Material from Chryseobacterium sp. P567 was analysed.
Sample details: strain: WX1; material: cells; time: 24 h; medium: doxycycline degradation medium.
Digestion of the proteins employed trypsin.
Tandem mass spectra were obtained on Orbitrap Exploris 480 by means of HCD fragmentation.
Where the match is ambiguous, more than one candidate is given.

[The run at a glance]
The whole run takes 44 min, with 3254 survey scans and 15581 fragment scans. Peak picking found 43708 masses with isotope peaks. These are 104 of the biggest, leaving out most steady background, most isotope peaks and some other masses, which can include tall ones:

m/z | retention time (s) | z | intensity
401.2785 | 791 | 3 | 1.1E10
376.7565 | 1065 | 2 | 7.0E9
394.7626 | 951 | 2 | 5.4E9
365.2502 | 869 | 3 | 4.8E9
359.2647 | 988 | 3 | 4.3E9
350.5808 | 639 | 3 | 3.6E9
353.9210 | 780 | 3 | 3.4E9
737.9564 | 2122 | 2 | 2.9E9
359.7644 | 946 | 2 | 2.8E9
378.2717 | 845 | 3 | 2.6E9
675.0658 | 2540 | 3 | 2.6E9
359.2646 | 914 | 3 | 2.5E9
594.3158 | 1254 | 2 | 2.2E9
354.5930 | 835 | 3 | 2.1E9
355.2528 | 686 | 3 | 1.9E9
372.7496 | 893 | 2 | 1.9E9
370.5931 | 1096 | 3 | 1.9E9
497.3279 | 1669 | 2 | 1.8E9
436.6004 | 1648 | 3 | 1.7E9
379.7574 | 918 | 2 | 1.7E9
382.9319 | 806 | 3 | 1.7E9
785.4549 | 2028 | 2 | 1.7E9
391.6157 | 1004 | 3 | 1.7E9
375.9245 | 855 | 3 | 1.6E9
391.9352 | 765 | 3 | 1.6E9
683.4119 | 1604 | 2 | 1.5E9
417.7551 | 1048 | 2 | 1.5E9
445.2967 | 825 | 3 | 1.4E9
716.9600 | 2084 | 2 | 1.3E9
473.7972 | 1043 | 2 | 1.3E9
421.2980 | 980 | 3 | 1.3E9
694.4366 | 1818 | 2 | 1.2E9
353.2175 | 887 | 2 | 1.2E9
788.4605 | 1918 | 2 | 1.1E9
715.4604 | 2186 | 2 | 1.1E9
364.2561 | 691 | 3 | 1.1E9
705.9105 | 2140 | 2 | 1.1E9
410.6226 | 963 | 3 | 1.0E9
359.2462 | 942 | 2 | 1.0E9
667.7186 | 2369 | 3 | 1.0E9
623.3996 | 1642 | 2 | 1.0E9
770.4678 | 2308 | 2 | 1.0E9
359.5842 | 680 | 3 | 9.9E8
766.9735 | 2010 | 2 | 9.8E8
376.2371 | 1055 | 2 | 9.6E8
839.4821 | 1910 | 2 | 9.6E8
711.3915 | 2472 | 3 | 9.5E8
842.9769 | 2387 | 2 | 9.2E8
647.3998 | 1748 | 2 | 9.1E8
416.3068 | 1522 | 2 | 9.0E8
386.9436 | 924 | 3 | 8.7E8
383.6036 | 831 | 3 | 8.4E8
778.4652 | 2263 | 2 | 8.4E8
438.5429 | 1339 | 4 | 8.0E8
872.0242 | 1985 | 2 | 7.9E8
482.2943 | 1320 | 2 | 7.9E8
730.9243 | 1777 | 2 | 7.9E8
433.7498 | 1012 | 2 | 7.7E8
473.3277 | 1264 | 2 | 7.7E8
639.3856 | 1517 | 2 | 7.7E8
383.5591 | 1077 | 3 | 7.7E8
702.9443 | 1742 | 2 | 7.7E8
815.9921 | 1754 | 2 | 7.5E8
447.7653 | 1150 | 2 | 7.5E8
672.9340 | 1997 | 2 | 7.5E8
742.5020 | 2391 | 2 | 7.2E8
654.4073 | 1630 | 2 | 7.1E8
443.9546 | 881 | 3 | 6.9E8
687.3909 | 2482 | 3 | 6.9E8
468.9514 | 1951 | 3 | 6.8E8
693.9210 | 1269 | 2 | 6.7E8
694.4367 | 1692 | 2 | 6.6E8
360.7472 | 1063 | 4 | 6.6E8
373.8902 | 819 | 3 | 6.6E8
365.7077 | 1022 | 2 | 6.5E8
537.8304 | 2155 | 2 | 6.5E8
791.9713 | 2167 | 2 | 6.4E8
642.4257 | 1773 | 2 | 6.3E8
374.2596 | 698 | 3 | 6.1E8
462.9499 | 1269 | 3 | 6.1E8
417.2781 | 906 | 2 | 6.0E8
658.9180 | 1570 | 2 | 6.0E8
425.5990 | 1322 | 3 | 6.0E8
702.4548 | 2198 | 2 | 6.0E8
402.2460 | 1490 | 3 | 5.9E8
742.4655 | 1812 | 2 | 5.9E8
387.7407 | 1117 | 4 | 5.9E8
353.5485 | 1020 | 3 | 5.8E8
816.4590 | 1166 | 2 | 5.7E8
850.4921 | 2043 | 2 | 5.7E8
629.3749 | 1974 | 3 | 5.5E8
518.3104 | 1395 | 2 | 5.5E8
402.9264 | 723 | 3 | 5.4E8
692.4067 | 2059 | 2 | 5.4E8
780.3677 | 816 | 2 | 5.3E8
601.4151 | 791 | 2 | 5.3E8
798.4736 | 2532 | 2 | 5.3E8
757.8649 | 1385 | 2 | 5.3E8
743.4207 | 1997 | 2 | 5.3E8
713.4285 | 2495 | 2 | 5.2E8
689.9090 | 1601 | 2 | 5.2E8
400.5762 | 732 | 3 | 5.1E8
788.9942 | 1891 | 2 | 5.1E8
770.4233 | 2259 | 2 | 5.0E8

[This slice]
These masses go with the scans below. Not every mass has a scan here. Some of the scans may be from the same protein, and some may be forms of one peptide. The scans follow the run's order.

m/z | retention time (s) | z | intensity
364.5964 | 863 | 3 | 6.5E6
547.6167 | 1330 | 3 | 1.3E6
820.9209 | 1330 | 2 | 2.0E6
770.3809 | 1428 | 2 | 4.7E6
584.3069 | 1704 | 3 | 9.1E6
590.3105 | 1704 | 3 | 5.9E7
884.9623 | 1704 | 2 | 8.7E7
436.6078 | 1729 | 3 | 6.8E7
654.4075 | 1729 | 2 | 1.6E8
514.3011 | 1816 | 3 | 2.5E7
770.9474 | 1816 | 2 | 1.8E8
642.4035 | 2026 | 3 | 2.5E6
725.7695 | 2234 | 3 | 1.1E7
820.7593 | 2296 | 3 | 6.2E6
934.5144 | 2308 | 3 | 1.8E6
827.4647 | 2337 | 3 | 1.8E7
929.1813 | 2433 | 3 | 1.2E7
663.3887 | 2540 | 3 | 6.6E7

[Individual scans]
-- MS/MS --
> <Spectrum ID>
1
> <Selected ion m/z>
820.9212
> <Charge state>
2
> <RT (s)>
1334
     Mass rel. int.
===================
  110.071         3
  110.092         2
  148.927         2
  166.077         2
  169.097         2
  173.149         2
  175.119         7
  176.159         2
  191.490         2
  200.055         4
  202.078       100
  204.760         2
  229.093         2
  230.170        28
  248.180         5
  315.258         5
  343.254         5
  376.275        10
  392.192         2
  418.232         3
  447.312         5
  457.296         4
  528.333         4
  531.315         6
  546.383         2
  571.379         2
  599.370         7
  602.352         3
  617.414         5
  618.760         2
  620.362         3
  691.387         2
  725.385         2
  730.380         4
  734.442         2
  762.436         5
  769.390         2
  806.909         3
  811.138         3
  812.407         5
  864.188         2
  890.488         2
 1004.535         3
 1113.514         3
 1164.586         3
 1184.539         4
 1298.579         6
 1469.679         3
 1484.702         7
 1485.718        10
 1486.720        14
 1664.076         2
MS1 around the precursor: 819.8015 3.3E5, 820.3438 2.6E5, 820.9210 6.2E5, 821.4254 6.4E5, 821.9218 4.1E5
Match: [TMT6plex]-LNAAYQNNNSFR - 0.99
Protein: TonB-dependent siderophore receptor (EU348_12360, A0A411DNI3, Chryseobacterium indologenes)
Peak labels: 230.170 tag ion | 599.370 b4 | 175.119 y1 | 1298.579 y11 | 812.407 prec-NH3++ | 343.254 b1 | 315.258 a1 | 762.436 b5 | 457.296 b2 | 1184.539 y10 | 528.333 b3 | 1004.535 b7 | 1113.514 y9 | 571.379 a4 | 890.488 b6 | 734.442 a5 | 392.192 y3-NH3

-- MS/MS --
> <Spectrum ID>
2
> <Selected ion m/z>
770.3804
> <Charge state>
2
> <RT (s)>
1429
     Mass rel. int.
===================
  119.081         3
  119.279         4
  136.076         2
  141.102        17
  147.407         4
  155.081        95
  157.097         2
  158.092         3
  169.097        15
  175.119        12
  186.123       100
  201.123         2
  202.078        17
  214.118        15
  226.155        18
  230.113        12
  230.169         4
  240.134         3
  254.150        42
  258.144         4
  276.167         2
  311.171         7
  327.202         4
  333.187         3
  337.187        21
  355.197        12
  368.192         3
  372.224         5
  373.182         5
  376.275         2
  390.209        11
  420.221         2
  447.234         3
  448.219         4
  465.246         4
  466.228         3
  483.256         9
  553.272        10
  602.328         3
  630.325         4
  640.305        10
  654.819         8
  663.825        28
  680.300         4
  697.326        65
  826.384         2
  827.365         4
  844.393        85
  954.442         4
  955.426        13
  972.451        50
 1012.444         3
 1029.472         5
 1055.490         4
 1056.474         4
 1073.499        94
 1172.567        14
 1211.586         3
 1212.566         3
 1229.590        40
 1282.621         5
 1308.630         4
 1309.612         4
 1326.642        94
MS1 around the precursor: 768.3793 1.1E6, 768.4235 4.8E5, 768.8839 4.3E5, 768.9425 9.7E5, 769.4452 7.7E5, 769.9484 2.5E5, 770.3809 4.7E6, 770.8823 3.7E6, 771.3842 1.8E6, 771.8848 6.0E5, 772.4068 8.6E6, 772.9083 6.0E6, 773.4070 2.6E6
Match: NVPGVTQFGSYGGTR - 0.99
Protein: TonB-dependent siderophore receptor (EU348_12360, A0A411DNI3, Chryseobacterium indologenes)
Peak labels: 186.123 a2 | 155.081 internal PG | 1326.642 y13 | 1073.499 y10 | 844.393 y8 | 697.326 y7 | 972.451 y9 | 254.150 internal VPG | 1229.590 y12 | 663.825 y13++ | 214.118 b2 | 1172.567 y11 | 955.426 y9-NH3 | 175.119 y1 | 230.113 internal TQ | 355.197 internal PGVT | 390.209 y4 | 553.272 y5 | 640.305 y6 | 483.256 internal PGVTQ | 654.819 y13-H2O++ | 311.171 b3 | 373.182 y4-NH3 | 1308.630 y13-H2O | 1056.474 y10-NH3 | 1309.612 y13-NH3 | 1055.490 y10-H2O | 954.442 y9-H2O | 630.325 internal PGVTQF | 258.144 internal GVT | 827.365 y8-NH3 | 680.300 y7-NH3 | 368.192 b4 | 1212.566 y12-NH3 | 240.134 internal GVT-H2O | 158.092 y1-NH3 | 1211.586 y12-H2O | 333.187 y3 | 136.076 immonium Y | 276.167 y2 | 201.123 internal VT | 826.384 y8-H2O | 157.097 internal GV

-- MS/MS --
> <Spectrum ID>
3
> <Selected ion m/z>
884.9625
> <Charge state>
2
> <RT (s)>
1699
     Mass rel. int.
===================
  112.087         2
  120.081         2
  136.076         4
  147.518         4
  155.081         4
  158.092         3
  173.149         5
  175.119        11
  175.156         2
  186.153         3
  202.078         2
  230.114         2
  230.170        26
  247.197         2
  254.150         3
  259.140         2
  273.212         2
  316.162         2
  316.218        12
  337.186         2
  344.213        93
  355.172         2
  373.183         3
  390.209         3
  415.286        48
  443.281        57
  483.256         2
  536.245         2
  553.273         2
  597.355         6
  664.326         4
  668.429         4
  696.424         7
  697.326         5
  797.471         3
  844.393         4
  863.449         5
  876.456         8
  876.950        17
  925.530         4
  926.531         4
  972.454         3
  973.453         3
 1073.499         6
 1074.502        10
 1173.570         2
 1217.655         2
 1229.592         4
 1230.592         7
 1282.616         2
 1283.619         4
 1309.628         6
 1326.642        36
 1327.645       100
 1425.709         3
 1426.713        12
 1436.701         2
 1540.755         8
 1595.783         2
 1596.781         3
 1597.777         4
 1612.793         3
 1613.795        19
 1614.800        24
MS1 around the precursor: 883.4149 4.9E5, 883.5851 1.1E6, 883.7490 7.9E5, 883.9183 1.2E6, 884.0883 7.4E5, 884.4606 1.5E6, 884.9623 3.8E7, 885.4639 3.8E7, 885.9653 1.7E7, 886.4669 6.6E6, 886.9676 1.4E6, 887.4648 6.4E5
Compared with scan 2, the neutral mass is about 229.16 Da heavier. Recurring here: scan 2's y4, y5, y7, y8, y9, y10, y12 and y13. Moved by the same mass: that scan's b2 to 443.281, b4 to 597.355.
Match: [TMT6plex]-NVPGVTQFGSYGGTR - 0.99
Protein: TonB-dependent siderophore receptor (EU348_12360, A0A411DNI3, Chryseobacterium indologenes)
Peak labels: 344.213 b1 | 443.281 b2 | 415.286 a2 | 1326.642 y13 | 230.170 tag ion | 876.950 prec-NH3++ M+1 | 316.218 a1 | 175.119 y1 | 876.456 prec-NH3++ | 696.424 b5 | 1073.499 y10 | 597.355 b4 | 1309.628 y13-NH3 | 697.326 y7 | 136.076 immonium Y | 844.393 y8 | 1229.592 y12 | 668.429 a5 | 155.081 internal PG | 926.531 b7 M+1 | 925.530 b7 | 973.453 y9 M+1 | 158.092 y1-NH3 | 797.471 b6 | 1425.709 y14 | 373.183 y4-NH3 | 972.454 y9 | 390.209 y4 | 254.150 internal VPG | 230.114 internal TQ | 120.081 immonium F | 112.087 immonium R-NH3 | 553.273 y5 | 259.140 y2-NH3 | 316.162 y3-NH3 | 536.245 y5-NH3 | 483.256 internal PGVTQ

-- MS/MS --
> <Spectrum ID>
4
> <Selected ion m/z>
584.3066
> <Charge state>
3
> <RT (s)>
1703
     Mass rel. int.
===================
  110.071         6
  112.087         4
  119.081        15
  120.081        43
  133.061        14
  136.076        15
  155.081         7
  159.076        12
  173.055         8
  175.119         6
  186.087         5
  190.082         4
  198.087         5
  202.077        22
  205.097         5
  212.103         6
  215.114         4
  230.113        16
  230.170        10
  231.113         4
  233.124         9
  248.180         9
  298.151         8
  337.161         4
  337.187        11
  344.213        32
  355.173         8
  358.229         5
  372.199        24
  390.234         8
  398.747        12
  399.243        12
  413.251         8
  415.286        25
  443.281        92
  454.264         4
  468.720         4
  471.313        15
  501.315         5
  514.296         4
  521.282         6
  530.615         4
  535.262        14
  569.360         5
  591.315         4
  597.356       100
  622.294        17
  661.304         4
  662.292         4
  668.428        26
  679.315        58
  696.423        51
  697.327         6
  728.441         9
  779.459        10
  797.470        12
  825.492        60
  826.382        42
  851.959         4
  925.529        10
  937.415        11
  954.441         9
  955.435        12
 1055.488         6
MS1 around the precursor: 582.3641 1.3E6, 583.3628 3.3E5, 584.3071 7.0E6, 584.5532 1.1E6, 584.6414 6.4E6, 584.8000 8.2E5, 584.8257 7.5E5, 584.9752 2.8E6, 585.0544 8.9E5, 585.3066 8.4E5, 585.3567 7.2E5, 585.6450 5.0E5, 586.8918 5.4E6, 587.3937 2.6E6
Compared with scan 3, the neutral mass is about 18.01 Da lighter. The peaks in common include that scan's b1, b2, b4, b5, b6, b7 and y1. Moved by the same mass: scan 3's y4 to 372.199, y5 to 535.262, y7 to 679.315, y8 to 826.382, y9 to 954.441.
Match: [TMT6plex]-NVPGVTQFGSYGGT[Dehydrated]R - 0.85
Protein: TonB-dependent siderophore receptor (EU348_12360, A0A411DNI3, Chryseobacterium indologenes)
Peak labels: 597.356 b4 | 443.281 b2 | 679.315 y7 | 696.423 b5 | 120.081 immonium F | 826.382 y8 | 344.213 b1 | 668.428 a5 | 415.286 a2 | 372.199 y4 | 622.294 y6 | 230.113 internal TQ | 136.076 immonium Y | 535.262 y5 | 797.470 b6 | 937.415 y9-NH3 | 925.529 b7 | 230.170 tag ion | 779.459 b6-H2O | 954.441 y9 | 355.173 y4-NH3 | 298.151 y3-NH3 | 155.081 internal PG | 175.119 y1 | 212.103 internal TQ-H2O | 1055.488 y10 | 198.087 internal GGT[Dehydrated] | 205.097 internal FG | 569.360 a4 | 112.087 immonium R-NH3 | 468.720 y9-H2O++ | 662.292 y7-NH3 | 661.304 y7-H2O

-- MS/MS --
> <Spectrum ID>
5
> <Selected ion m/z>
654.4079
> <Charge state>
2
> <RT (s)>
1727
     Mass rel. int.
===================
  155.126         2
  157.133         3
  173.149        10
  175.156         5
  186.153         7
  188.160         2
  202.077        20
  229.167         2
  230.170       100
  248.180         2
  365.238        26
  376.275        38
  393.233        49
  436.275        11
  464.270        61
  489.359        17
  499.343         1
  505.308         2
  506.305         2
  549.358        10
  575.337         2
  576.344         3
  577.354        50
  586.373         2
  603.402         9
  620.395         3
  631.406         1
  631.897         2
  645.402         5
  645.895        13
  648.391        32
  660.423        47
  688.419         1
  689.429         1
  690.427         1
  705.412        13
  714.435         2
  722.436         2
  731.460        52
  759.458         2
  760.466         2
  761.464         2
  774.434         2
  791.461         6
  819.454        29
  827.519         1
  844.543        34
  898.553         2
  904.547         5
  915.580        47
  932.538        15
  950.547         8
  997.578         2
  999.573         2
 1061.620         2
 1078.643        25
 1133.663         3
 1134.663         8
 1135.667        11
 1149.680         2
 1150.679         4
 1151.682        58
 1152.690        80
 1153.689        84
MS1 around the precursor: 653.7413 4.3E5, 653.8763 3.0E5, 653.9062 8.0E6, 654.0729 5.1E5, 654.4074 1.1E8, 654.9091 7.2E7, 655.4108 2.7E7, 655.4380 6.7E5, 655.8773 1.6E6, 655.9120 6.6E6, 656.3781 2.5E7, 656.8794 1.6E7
Match: [TMT6plex]-YALAGNLK[TMT6plex] - 0.99
Protein: TonB-dependent siderophore receptor (EU348_12360, A0A411DNI3, Chryseobacterium indologenes)
Peak labels: 230.170 tag ion | 464.270 b2 | 731.460 y5 | 577.354 b3 | 393.233 b1 | 660.423 y4 | 915.580 y7 | 376.275 y1 | 844.543 y6 | 648.391 b4 | 819.454 b6 | 365.238 a1 | 489.359 y2 | 932.538 b7 | 645.895 prec-NH3++ | 705.412 b5 | 436.275 a2 | 549.358 a3 | 603.402 y3 | 791.461 a6 | 645.402 prec-H2O++ | 904.547 a7 | 620.395 a4 | 586.373 y3-NH3 | 898.553 y7-NH3 | 714.435 y5-NH3 | 827.519 y6-NH3

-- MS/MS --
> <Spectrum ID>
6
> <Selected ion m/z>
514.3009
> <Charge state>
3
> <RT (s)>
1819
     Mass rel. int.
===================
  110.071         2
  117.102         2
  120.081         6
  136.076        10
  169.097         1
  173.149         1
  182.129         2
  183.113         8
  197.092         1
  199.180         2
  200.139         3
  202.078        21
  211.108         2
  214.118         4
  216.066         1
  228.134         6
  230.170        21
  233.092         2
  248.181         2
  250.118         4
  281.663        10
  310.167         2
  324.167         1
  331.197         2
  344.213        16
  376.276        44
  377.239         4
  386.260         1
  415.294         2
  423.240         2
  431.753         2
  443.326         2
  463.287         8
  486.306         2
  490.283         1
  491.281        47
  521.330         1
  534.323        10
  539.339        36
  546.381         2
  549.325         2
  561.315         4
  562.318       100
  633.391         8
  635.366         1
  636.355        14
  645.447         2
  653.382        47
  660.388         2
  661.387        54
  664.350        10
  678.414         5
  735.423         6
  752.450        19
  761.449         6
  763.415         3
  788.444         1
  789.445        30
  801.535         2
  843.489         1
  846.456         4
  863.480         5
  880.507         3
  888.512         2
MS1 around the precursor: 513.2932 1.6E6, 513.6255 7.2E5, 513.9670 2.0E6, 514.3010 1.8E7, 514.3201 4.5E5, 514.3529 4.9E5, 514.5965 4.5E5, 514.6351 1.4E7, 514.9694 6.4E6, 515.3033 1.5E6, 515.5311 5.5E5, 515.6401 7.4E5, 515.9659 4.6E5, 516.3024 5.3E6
Match: [TMT6plex]-NFAVQVNYK[TMT6plex] - 0.99
Protein: TonB-dependent siderophore receptor (EU348_12360, A0A411DNI3, Chryseobacterium indologenes)
Peak labels: 562.318 b3 | 661.387 b4 | 653.382 y3 | 491.281 b2 | 376.276 y1 | 539.339 y2 | 789.445 b5 | 230.170 tag ion | 752.450 y4 | 344.213 b1 | 636.355 y3-NH3 | 136.076 immonium Y | 534.323 a3 | 633.391 a4 | 463.287 a2 | 228.134 internal VQ | 735.423 y4-NH3 | 120.081 immonium F | 761.449 a5 | 863.480 y5-NH3 | 214.118 internal VN | 200.139 internal VQ-CO | 880.507 y5 | 888.512 b6 | 635.366 y3-H2O | 521.330 y2-H2O

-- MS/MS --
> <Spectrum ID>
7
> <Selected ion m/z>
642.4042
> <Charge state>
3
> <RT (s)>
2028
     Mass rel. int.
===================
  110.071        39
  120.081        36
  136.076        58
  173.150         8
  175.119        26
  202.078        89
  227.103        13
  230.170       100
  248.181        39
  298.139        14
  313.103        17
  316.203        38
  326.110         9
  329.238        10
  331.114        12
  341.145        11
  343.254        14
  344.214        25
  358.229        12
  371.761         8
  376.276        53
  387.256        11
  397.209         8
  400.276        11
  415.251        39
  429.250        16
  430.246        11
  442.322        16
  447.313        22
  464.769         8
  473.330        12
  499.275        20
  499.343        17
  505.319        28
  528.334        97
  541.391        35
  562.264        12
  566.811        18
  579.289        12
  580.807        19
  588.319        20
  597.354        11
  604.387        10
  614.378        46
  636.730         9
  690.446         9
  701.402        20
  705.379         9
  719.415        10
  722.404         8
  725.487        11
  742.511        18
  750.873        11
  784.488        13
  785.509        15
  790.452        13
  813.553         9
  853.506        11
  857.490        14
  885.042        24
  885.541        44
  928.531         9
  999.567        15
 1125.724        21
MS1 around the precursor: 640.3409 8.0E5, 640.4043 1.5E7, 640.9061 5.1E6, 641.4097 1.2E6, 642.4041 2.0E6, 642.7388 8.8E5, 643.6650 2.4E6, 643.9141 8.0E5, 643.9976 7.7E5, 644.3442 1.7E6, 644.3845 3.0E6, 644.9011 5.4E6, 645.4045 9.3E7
Match: [TMT6plex]-QTEIVGAALAPLK[TMT6plex]R - 0.99
Protein: TonB-dependent siderophore receptor (EU348_12360, A0A411DNI3, Chryseobacterium indologenes)
Peak labels: 230.170 tag ion | 175.119 y1 | 1125.724 y9 | 701.402 b4 | 588.319 b3 | 742.511 y4 | 499.343 y7++ | 999.567 b8 | 857.490 b6 | 784.488 y13++ | 358.229 b1 | 725.487 y4-NH3 | 604.387 y10-NH3++ | 813.553 y5 | 928.531 b7 | 636.730 prec-NH3+++ | 371.761 y4++

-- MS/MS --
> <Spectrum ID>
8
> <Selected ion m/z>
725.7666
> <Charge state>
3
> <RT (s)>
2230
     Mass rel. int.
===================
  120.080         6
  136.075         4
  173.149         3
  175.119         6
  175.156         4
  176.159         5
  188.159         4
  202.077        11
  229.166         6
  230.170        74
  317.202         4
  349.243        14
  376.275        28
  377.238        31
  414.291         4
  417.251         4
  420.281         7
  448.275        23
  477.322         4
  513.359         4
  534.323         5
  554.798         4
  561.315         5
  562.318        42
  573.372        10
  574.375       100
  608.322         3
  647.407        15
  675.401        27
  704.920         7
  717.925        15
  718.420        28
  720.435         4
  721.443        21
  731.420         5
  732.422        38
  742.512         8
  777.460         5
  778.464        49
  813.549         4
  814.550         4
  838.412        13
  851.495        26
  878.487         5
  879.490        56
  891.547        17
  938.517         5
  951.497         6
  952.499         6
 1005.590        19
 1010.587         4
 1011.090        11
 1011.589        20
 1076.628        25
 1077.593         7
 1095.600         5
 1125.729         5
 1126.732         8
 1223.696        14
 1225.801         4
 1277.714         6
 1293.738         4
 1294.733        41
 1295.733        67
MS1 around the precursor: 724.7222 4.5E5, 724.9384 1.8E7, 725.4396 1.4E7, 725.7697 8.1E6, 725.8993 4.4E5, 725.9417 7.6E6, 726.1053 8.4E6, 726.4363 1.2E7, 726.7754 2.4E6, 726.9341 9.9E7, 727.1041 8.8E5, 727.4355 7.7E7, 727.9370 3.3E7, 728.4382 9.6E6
Relative to scan 7, this peptide measures about 250.09 Da heavier. The peaks in common include that scan's y1, y4, y5 and y9. Moved by the same mass: that scan's b1 to 608.322 (b3 here), b3 to 838.412 (b5 here), b4 to 951.497 (b6 here).
Match: [TMT6plex]-SYQTEIVGAALAPLK[TMT6plex]R - 0.70
Protein: TonB-dependent siderophore receptor (EU348_12360, A0A411DNI3, Chryseobacterium indologenes), if the peptide is right
Peak labels: 230.170 tag ion | 838.412 b5 | 742.512 y4 | 952.499 b6 M+1 | 175.119 y1 | 951.497 b6 | 1125.729 y9 | 136.075 immonium Y | 814.550 y5 M+1 | 813.549 y5 | 317.202 b1 | 608.322 b3

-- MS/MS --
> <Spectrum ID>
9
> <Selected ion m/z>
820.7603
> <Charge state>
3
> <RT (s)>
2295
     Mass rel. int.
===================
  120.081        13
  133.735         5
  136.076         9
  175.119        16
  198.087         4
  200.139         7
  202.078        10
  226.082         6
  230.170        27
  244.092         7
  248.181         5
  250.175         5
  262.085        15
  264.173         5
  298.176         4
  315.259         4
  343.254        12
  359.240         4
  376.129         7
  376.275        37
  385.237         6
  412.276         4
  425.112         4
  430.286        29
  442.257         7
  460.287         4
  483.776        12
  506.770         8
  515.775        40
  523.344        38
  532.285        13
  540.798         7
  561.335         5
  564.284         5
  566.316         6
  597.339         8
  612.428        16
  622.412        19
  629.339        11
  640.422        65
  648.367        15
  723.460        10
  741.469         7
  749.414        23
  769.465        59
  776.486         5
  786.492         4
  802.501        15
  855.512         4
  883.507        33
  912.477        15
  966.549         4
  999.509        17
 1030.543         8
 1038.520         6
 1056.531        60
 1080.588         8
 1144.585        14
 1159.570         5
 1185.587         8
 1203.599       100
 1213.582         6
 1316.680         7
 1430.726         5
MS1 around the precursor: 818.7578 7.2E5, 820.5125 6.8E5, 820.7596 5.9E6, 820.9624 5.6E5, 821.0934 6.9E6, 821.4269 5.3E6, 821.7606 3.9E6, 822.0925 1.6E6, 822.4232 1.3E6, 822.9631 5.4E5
Match: [TMT6plex]-ISPIENMNIFGSYTSTTSLR - 0.85
Protein: TonB-dependent siderophore receptor (EU348_12360, A0A411DNI3, Chryseobacterium indologenes)
Peak labels: 640.422 b4 | 769.465 b5 | 883.507 b6 | 430.286 b2 | 230.170 tag ion | 622.412 b4-H2O | 175.119 y1 | 612.428 a4 | 120.081 immonium F | 343.254 b1 | 136.076 immonium Y | 741.469 a5 | 315.259 a1 | 298.176 internal SPI | 855.512 a6 | 412.276 b2-H2O

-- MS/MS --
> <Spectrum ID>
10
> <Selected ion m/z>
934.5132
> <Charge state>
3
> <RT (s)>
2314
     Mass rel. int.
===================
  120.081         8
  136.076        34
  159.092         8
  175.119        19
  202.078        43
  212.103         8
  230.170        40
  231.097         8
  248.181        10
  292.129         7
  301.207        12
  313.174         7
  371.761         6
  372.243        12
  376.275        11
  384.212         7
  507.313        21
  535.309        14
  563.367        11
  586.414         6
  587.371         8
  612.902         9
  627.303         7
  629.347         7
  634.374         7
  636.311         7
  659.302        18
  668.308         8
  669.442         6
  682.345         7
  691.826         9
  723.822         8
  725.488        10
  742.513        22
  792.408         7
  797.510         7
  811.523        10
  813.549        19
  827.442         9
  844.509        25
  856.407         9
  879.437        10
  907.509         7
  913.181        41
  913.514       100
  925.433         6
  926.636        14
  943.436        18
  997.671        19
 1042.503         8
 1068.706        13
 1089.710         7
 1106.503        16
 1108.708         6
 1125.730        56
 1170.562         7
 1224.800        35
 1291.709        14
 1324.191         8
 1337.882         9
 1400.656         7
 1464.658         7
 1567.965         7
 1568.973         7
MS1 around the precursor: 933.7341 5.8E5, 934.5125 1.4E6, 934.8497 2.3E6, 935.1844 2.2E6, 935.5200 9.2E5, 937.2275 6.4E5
Compared with scan 7, this peptide measures about 876.33 Da heavier. Shared peaks include that scan's y1, y4, y4++, y5 and y9. Shifted by that mass: that scan's b3 to 1464.658 (b11 here).
Match: [TMT6plex]-AAYM[Oxidation]SSSYQTEIVGAALAPLK[TMT6plex]R - 0.99
Protein: TonB-dependent siderophore receptor (EU348_12360, A0A411DNI3, Chryseobacterium indologenes)
Peak labels: 913.514 prec-CH4SO+++ M+1 | 1125.730 y9 | 913.181 prec-CH4SO+++ | 230.170 tag ion | 1224.800 y10 | 136.076 immonium Y | 742.513 y4 | 507.313 a3 | 813.549 y5 | 175.119 y1 | 997.671 y7 | 943.436 b7 | 1106.503 b8 | 926.636 y6 | 535.309 b3 | 1068.706 y8 | 301.207 b1 | 372.243 b2 | 563.367 y9++ | 725.488 y4-NH3 | 879.437 b7-CH4SO | 612.902 y10++ | 856.407 b6 | 1337.882 y11 | 1042.503 b8-CH4SO | 231.097 internal TE | 792.408 b6-CH4SO | 1568.973 y13 M+1 | 682.345 b4 | 1400.656 b11-CH4SO | 292.129 internal YQ | 1567.965 y13 | 1170.562 b9-CH4SO | 1464.658 b11 | 371.761 y4++ | 925.433 b7-H2O | 1108.708 y9-NH3 | 669.442 y11++

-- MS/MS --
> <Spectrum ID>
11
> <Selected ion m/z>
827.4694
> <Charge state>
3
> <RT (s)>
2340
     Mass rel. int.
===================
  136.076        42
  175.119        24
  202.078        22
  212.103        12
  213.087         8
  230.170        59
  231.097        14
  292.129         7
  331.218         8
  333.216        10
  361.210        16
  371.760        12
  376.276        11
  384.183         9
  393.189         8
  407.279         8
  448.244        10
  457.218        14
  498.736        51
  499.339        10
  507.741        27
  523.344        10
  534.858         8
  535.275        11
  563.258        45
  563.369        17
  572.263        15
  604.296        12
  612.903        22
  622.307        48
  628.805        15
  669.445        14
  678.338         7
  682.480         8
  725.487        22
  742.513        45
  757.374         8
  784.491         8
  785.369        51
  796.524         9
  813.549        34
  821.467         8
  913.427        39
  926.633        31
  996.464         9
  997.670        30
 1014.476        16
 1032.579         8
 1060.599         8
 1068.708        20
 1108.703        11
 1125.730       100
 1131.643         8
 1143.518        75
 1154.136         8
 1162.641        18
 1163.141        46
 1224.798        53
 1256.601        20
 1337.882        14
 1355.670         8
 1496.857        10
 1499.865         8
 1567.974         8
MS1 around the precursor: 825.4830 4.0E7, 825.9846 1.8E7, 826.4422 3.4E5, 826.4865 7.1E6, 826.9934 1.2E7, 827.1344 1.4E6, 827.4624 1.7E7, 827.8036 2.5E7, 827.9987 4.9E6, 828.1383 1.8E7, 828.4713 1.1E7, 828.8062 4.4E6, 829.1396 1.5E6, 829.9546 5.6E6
Against scan 7, this peptide measures about 555.20 Da heavier. Shared peaks include scan 7's y1, y4, y4++, y5, y7++, y9 and y13++. Moved by the same mass: scan 7's b1 to 913.427 (b6 here), b3 to 1143.518 (b8 here), b4 to 1256.601 (b9 here).
Match: [TMT6plex]-MSSSYQTEIVGAALAPLK[TMT6plex]R - 0.99
Protein: TonB-dependent siderophore receptor (EU348_12360, A0A411DNI3, Chryseobacterium indologenes)
Peak labels: 1125.730 y9 | 1143.518 b8 | 230.170 tag ion | 1224.798 y10 | 785.369 b5 | 622.307 b4 | 742.513 y4 | 136.076 immonium Y | 913.427 b6 | 813.549 y5 | 926.633 y6 | 997.670 y7 | 175.119 y1 | 612.903 y10++ | 725.487 y4-NH3 | 1256.601 b9 | 1068.708 y8 | 563.369 y9++ | 361.210 b1 | 1014.476 b7 | 1337.882 y11 | 231.097 internal TE | 669.445 y11++ | 604.296 b4-H2O | 371.760 y4++ | 535.275 b3 | 1108.703 y9-NH3 | 333.216 a1 | 499.339 y7++ | 448.244 b2 | 996.464 b7-H2O | 796.524 y5-NH3 | 407.279 y5++ | 784.491 y13++ | 757.374 a5 | 1567.974 y13 | 821.467 prec-H2O+++ | 534.858 y8++ | 1060.599 y18++ | 213.087 internal TE-H2O | 1355.670 b10 | 292.129 internal YQ

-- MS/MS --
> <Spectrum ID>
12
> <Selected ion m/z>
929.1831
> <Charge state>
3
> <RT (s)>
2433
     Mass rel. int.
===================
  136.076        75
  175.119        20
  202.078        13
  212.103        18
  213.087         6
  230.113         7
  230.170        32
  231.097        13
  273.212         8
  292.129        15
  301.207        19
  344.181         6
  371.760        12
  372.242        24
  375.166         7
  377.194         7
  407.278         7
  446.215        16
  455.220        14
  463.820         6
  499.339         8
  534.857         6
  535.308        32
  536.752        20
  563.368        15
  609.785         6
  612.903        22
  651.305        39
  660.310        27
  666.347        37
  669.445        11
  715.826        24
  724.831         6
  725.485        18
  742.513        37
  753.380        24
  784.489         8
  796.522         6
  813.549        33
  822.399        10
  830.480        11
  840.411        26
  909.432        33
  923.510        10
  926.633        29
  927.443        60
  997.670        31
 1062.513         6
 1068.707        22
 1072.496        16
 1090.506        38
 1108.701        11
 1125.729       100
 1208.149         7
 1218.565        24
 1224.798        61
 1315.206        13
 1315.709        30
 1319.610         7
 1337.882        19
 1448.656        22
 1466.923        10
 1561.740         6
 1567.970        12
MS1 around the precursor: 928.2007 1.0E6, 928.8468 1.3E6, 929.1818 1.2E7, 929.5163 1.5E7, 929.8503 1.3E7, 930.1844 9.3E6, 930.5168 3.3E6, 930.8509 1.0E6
Against scan 10, the neutral mass is about 15.99 Da lighter. Recurring here: that scan's y8, y9, y9++, y10, y10++, y11, y11++ and y13. Shifted by that mass: that scan's b4 to 666.347, b6 to 840.411, b7 to 927.443, b8 to 1090.506, b11 to 1448.656.
Match: [TMT6plex]-AAYMSSSYQTEIVGAALAPLK[TMT6plex]R - 0.99
Protein: TonB-dependent siderophore receptor (EU348_12360, A0A411DNI3, Chryseobacterium indologenes)
Peak labels: 1125.729 y9 | 136.076 immonium Y | 1224.798 y10 | 927.443 b7 | 1090.506 b8 | 742.513 y4 | 666.347 b4 | 909.432 b7-H2O | 813.549 y5 | 535.308 b3 | 230.170 tag ion | 997.670 y7 | 926.633 y6 | 840.411 b6 | 753.380 b5 | 372.242 b2 | 1218.565 b9 | 1448.656 b11 | 1068.707 y8 | 612.903 y10++ | 175.119 y1 | 301.207 b1 | 1337.882 y11 | 212.103 internal QT-H2O | 725.485 y4-NH3 | 1072.496 b8-H2O | 563.368 y9++ | 292.129 internal YQ | 231.097 internal TE | 1567.970 y13 | 371.760 y4++ | 669.445 y11++ | 1108.701 y9-NH3 | 923.510 prec-NH3+++ | 1466.923 y12 | 822.399 b6-H2O | 273.212 a1 | 499.339 y7++ | 784.489 y13++ | 407.278 y5++ | 230.113 internal QT | 1319.610 b10 | 796.522 y5-NH3 | 1561.740 b12 | 213.087 internal TE-H2O | 534.857 y8++ | 463.820 y6++ | 1062.513 a8 | 344.181 internal TEI

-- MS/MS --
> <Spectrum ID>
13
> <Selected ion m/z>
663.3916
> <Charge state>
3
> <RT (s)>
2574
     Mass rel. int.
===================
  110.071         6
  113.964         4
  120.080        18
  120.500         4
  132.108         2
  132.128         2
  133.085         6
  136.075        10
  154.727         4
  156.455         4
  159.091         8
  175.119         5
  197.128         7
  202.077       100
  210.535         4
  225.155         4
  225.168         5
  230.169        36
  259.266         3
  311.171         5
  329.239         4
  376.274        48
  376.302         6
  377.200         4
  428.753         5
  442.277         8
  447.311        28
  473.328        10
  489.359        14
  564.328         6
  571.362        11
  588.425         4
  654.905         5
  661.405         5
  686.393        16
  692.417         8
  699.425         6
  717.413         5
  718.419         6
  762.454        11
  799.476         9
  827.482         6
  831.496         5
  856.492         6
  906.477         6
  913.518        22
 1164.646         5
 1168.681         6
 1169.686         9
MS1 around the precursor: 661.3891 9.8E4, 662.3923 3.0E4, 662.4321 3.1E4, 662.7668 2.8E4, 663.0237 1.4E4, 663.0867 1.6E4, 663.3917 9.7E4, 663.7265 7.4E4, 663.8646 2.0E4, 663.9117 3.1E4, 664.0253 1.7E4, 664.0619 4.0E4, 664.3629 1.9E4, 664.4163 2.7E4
Match: [TMT6plex]-VIEDLGGLTVTDVAK[TMT6plex] - 0.99
Protein: TonB-dependent siderophore receptor (EU348_12360, A0A411DNI3, Chryseobacterium indologenes)
Peak labels: 376.274 y1 | 230.169 tag ion | 447.311 y2 | 913.518 b7 | 686.393 b4 | 571.362 b3 | 762.454 y5 | 799.476 b5 | 856.492 b6 | 661.405 y4 | 329.239 b1

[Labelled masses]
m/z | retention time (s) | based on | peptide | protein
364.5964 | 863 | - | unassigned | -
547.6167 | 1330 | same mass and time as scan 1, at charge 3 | [TMT6plex]-LNAAYQNNNSFR | TonB-dependent siderophore receptor (A0A411DNI3)
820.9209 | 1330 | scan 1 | [TMT6plex]-LNAAYQNNNSFR | TonB-dependent siderophore receptor (A0A411DNI3)
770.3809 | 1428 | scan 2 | NVPGVTQFGSYGGTR | TonB-dependent siderophore receptor (A0A411DNI3)
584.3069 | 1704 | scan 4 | [TMT6plex]-NVPGVTQFGSYGGT[Dehydrated]R | TonB-dependent siderophore receptor (A0A411DNI3)
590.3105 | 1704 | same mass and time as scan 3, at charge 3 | [TMT6plex]-NVPGVTQFGSYGGTR | TonB-dependent siderophore receptor (A0A411DNI3)
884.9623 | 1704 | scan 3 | [TMT6plex]-NVPGVTQFGSYGGTR | TonB-dependent siderophore receptor (A0A411DNI3)
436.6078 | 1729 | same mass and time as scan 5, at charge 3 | [TMT6plex]-YALAGNLK[TMT6plex] | TonB-dependent siderophore receptor (A0A411DNI3)
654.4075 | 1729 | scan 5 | [TMT6plex]-YALAGNLK[TMT6plex] | TonB-dependent siderophore receptor (A0A411DNI3)
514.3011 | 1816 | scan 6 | [TMT6plex]-NFAVQVNYK[TMT6plex] | TonB-dependent siderophore receptor (A0A411DNI3)
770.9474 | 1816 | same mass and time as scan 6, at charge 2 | [TMT6plex]-NFAVQVNYK[TMT6plex] | TonB-dependent siderophore receptor (A0A411DNI3)
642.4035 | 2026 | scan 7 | [TMT6plex]-QTEIVGAALAPLK[TMT6plex]R | TonB-dependent siderophore receptor (A0A411DNI3)
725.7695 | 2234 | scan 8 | [TMT6plex]-SYQTEIVGAALAPLK[TMT6plex]R (uncertain) | TonB-dependent siderophore receptor (A0A411DNI3), if the peptide is right
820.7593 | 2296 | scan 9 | [TMT6plex]-ISPIENMNIFGSYTSTTSLR | TonB-dependent siderophore receptor (A0A411DNI3)
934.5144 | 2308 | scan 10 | [TMT6plex]-AAYM[Oxidation]SSSYQTEIVGAALAPLK[TMT6plex]R | TonB-dependent siderophore receptor (A0A411DNI3)
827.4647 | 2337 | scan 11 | [TMT6plex]-MSSSYQTEIVGAALAPLK[TMT6plex]R | TonB-dependent siderophore receptor (A0A411DNI3)
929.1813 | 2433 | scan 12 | [TMT6plex]-AAYMSSSYQTEIVGAALAPLK[TMT6plex]R | TonB-dependent siderophore receptor (A0A411DNI3)
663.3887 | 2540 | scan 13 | [TMT6plex]-VIEDLGGLTVTDVAK[TMT6plex] | TonB-dependent siderophore receptor (A0A411DNI3)

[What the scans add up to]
- Scans 1, 2, 3, 4, 5, 6, 7, 9, 10, 11, 12 and 13: 9 peptides of TonB-dependent siderophore receptor (EU348_12360, A0A411DNI3, Chryseobacterium indologenes). These scans cover residues 72-101, 209-220, 311-332, 472-491, 552-559 and 714-722 of its 723 residues. Scan 8 may belong here too.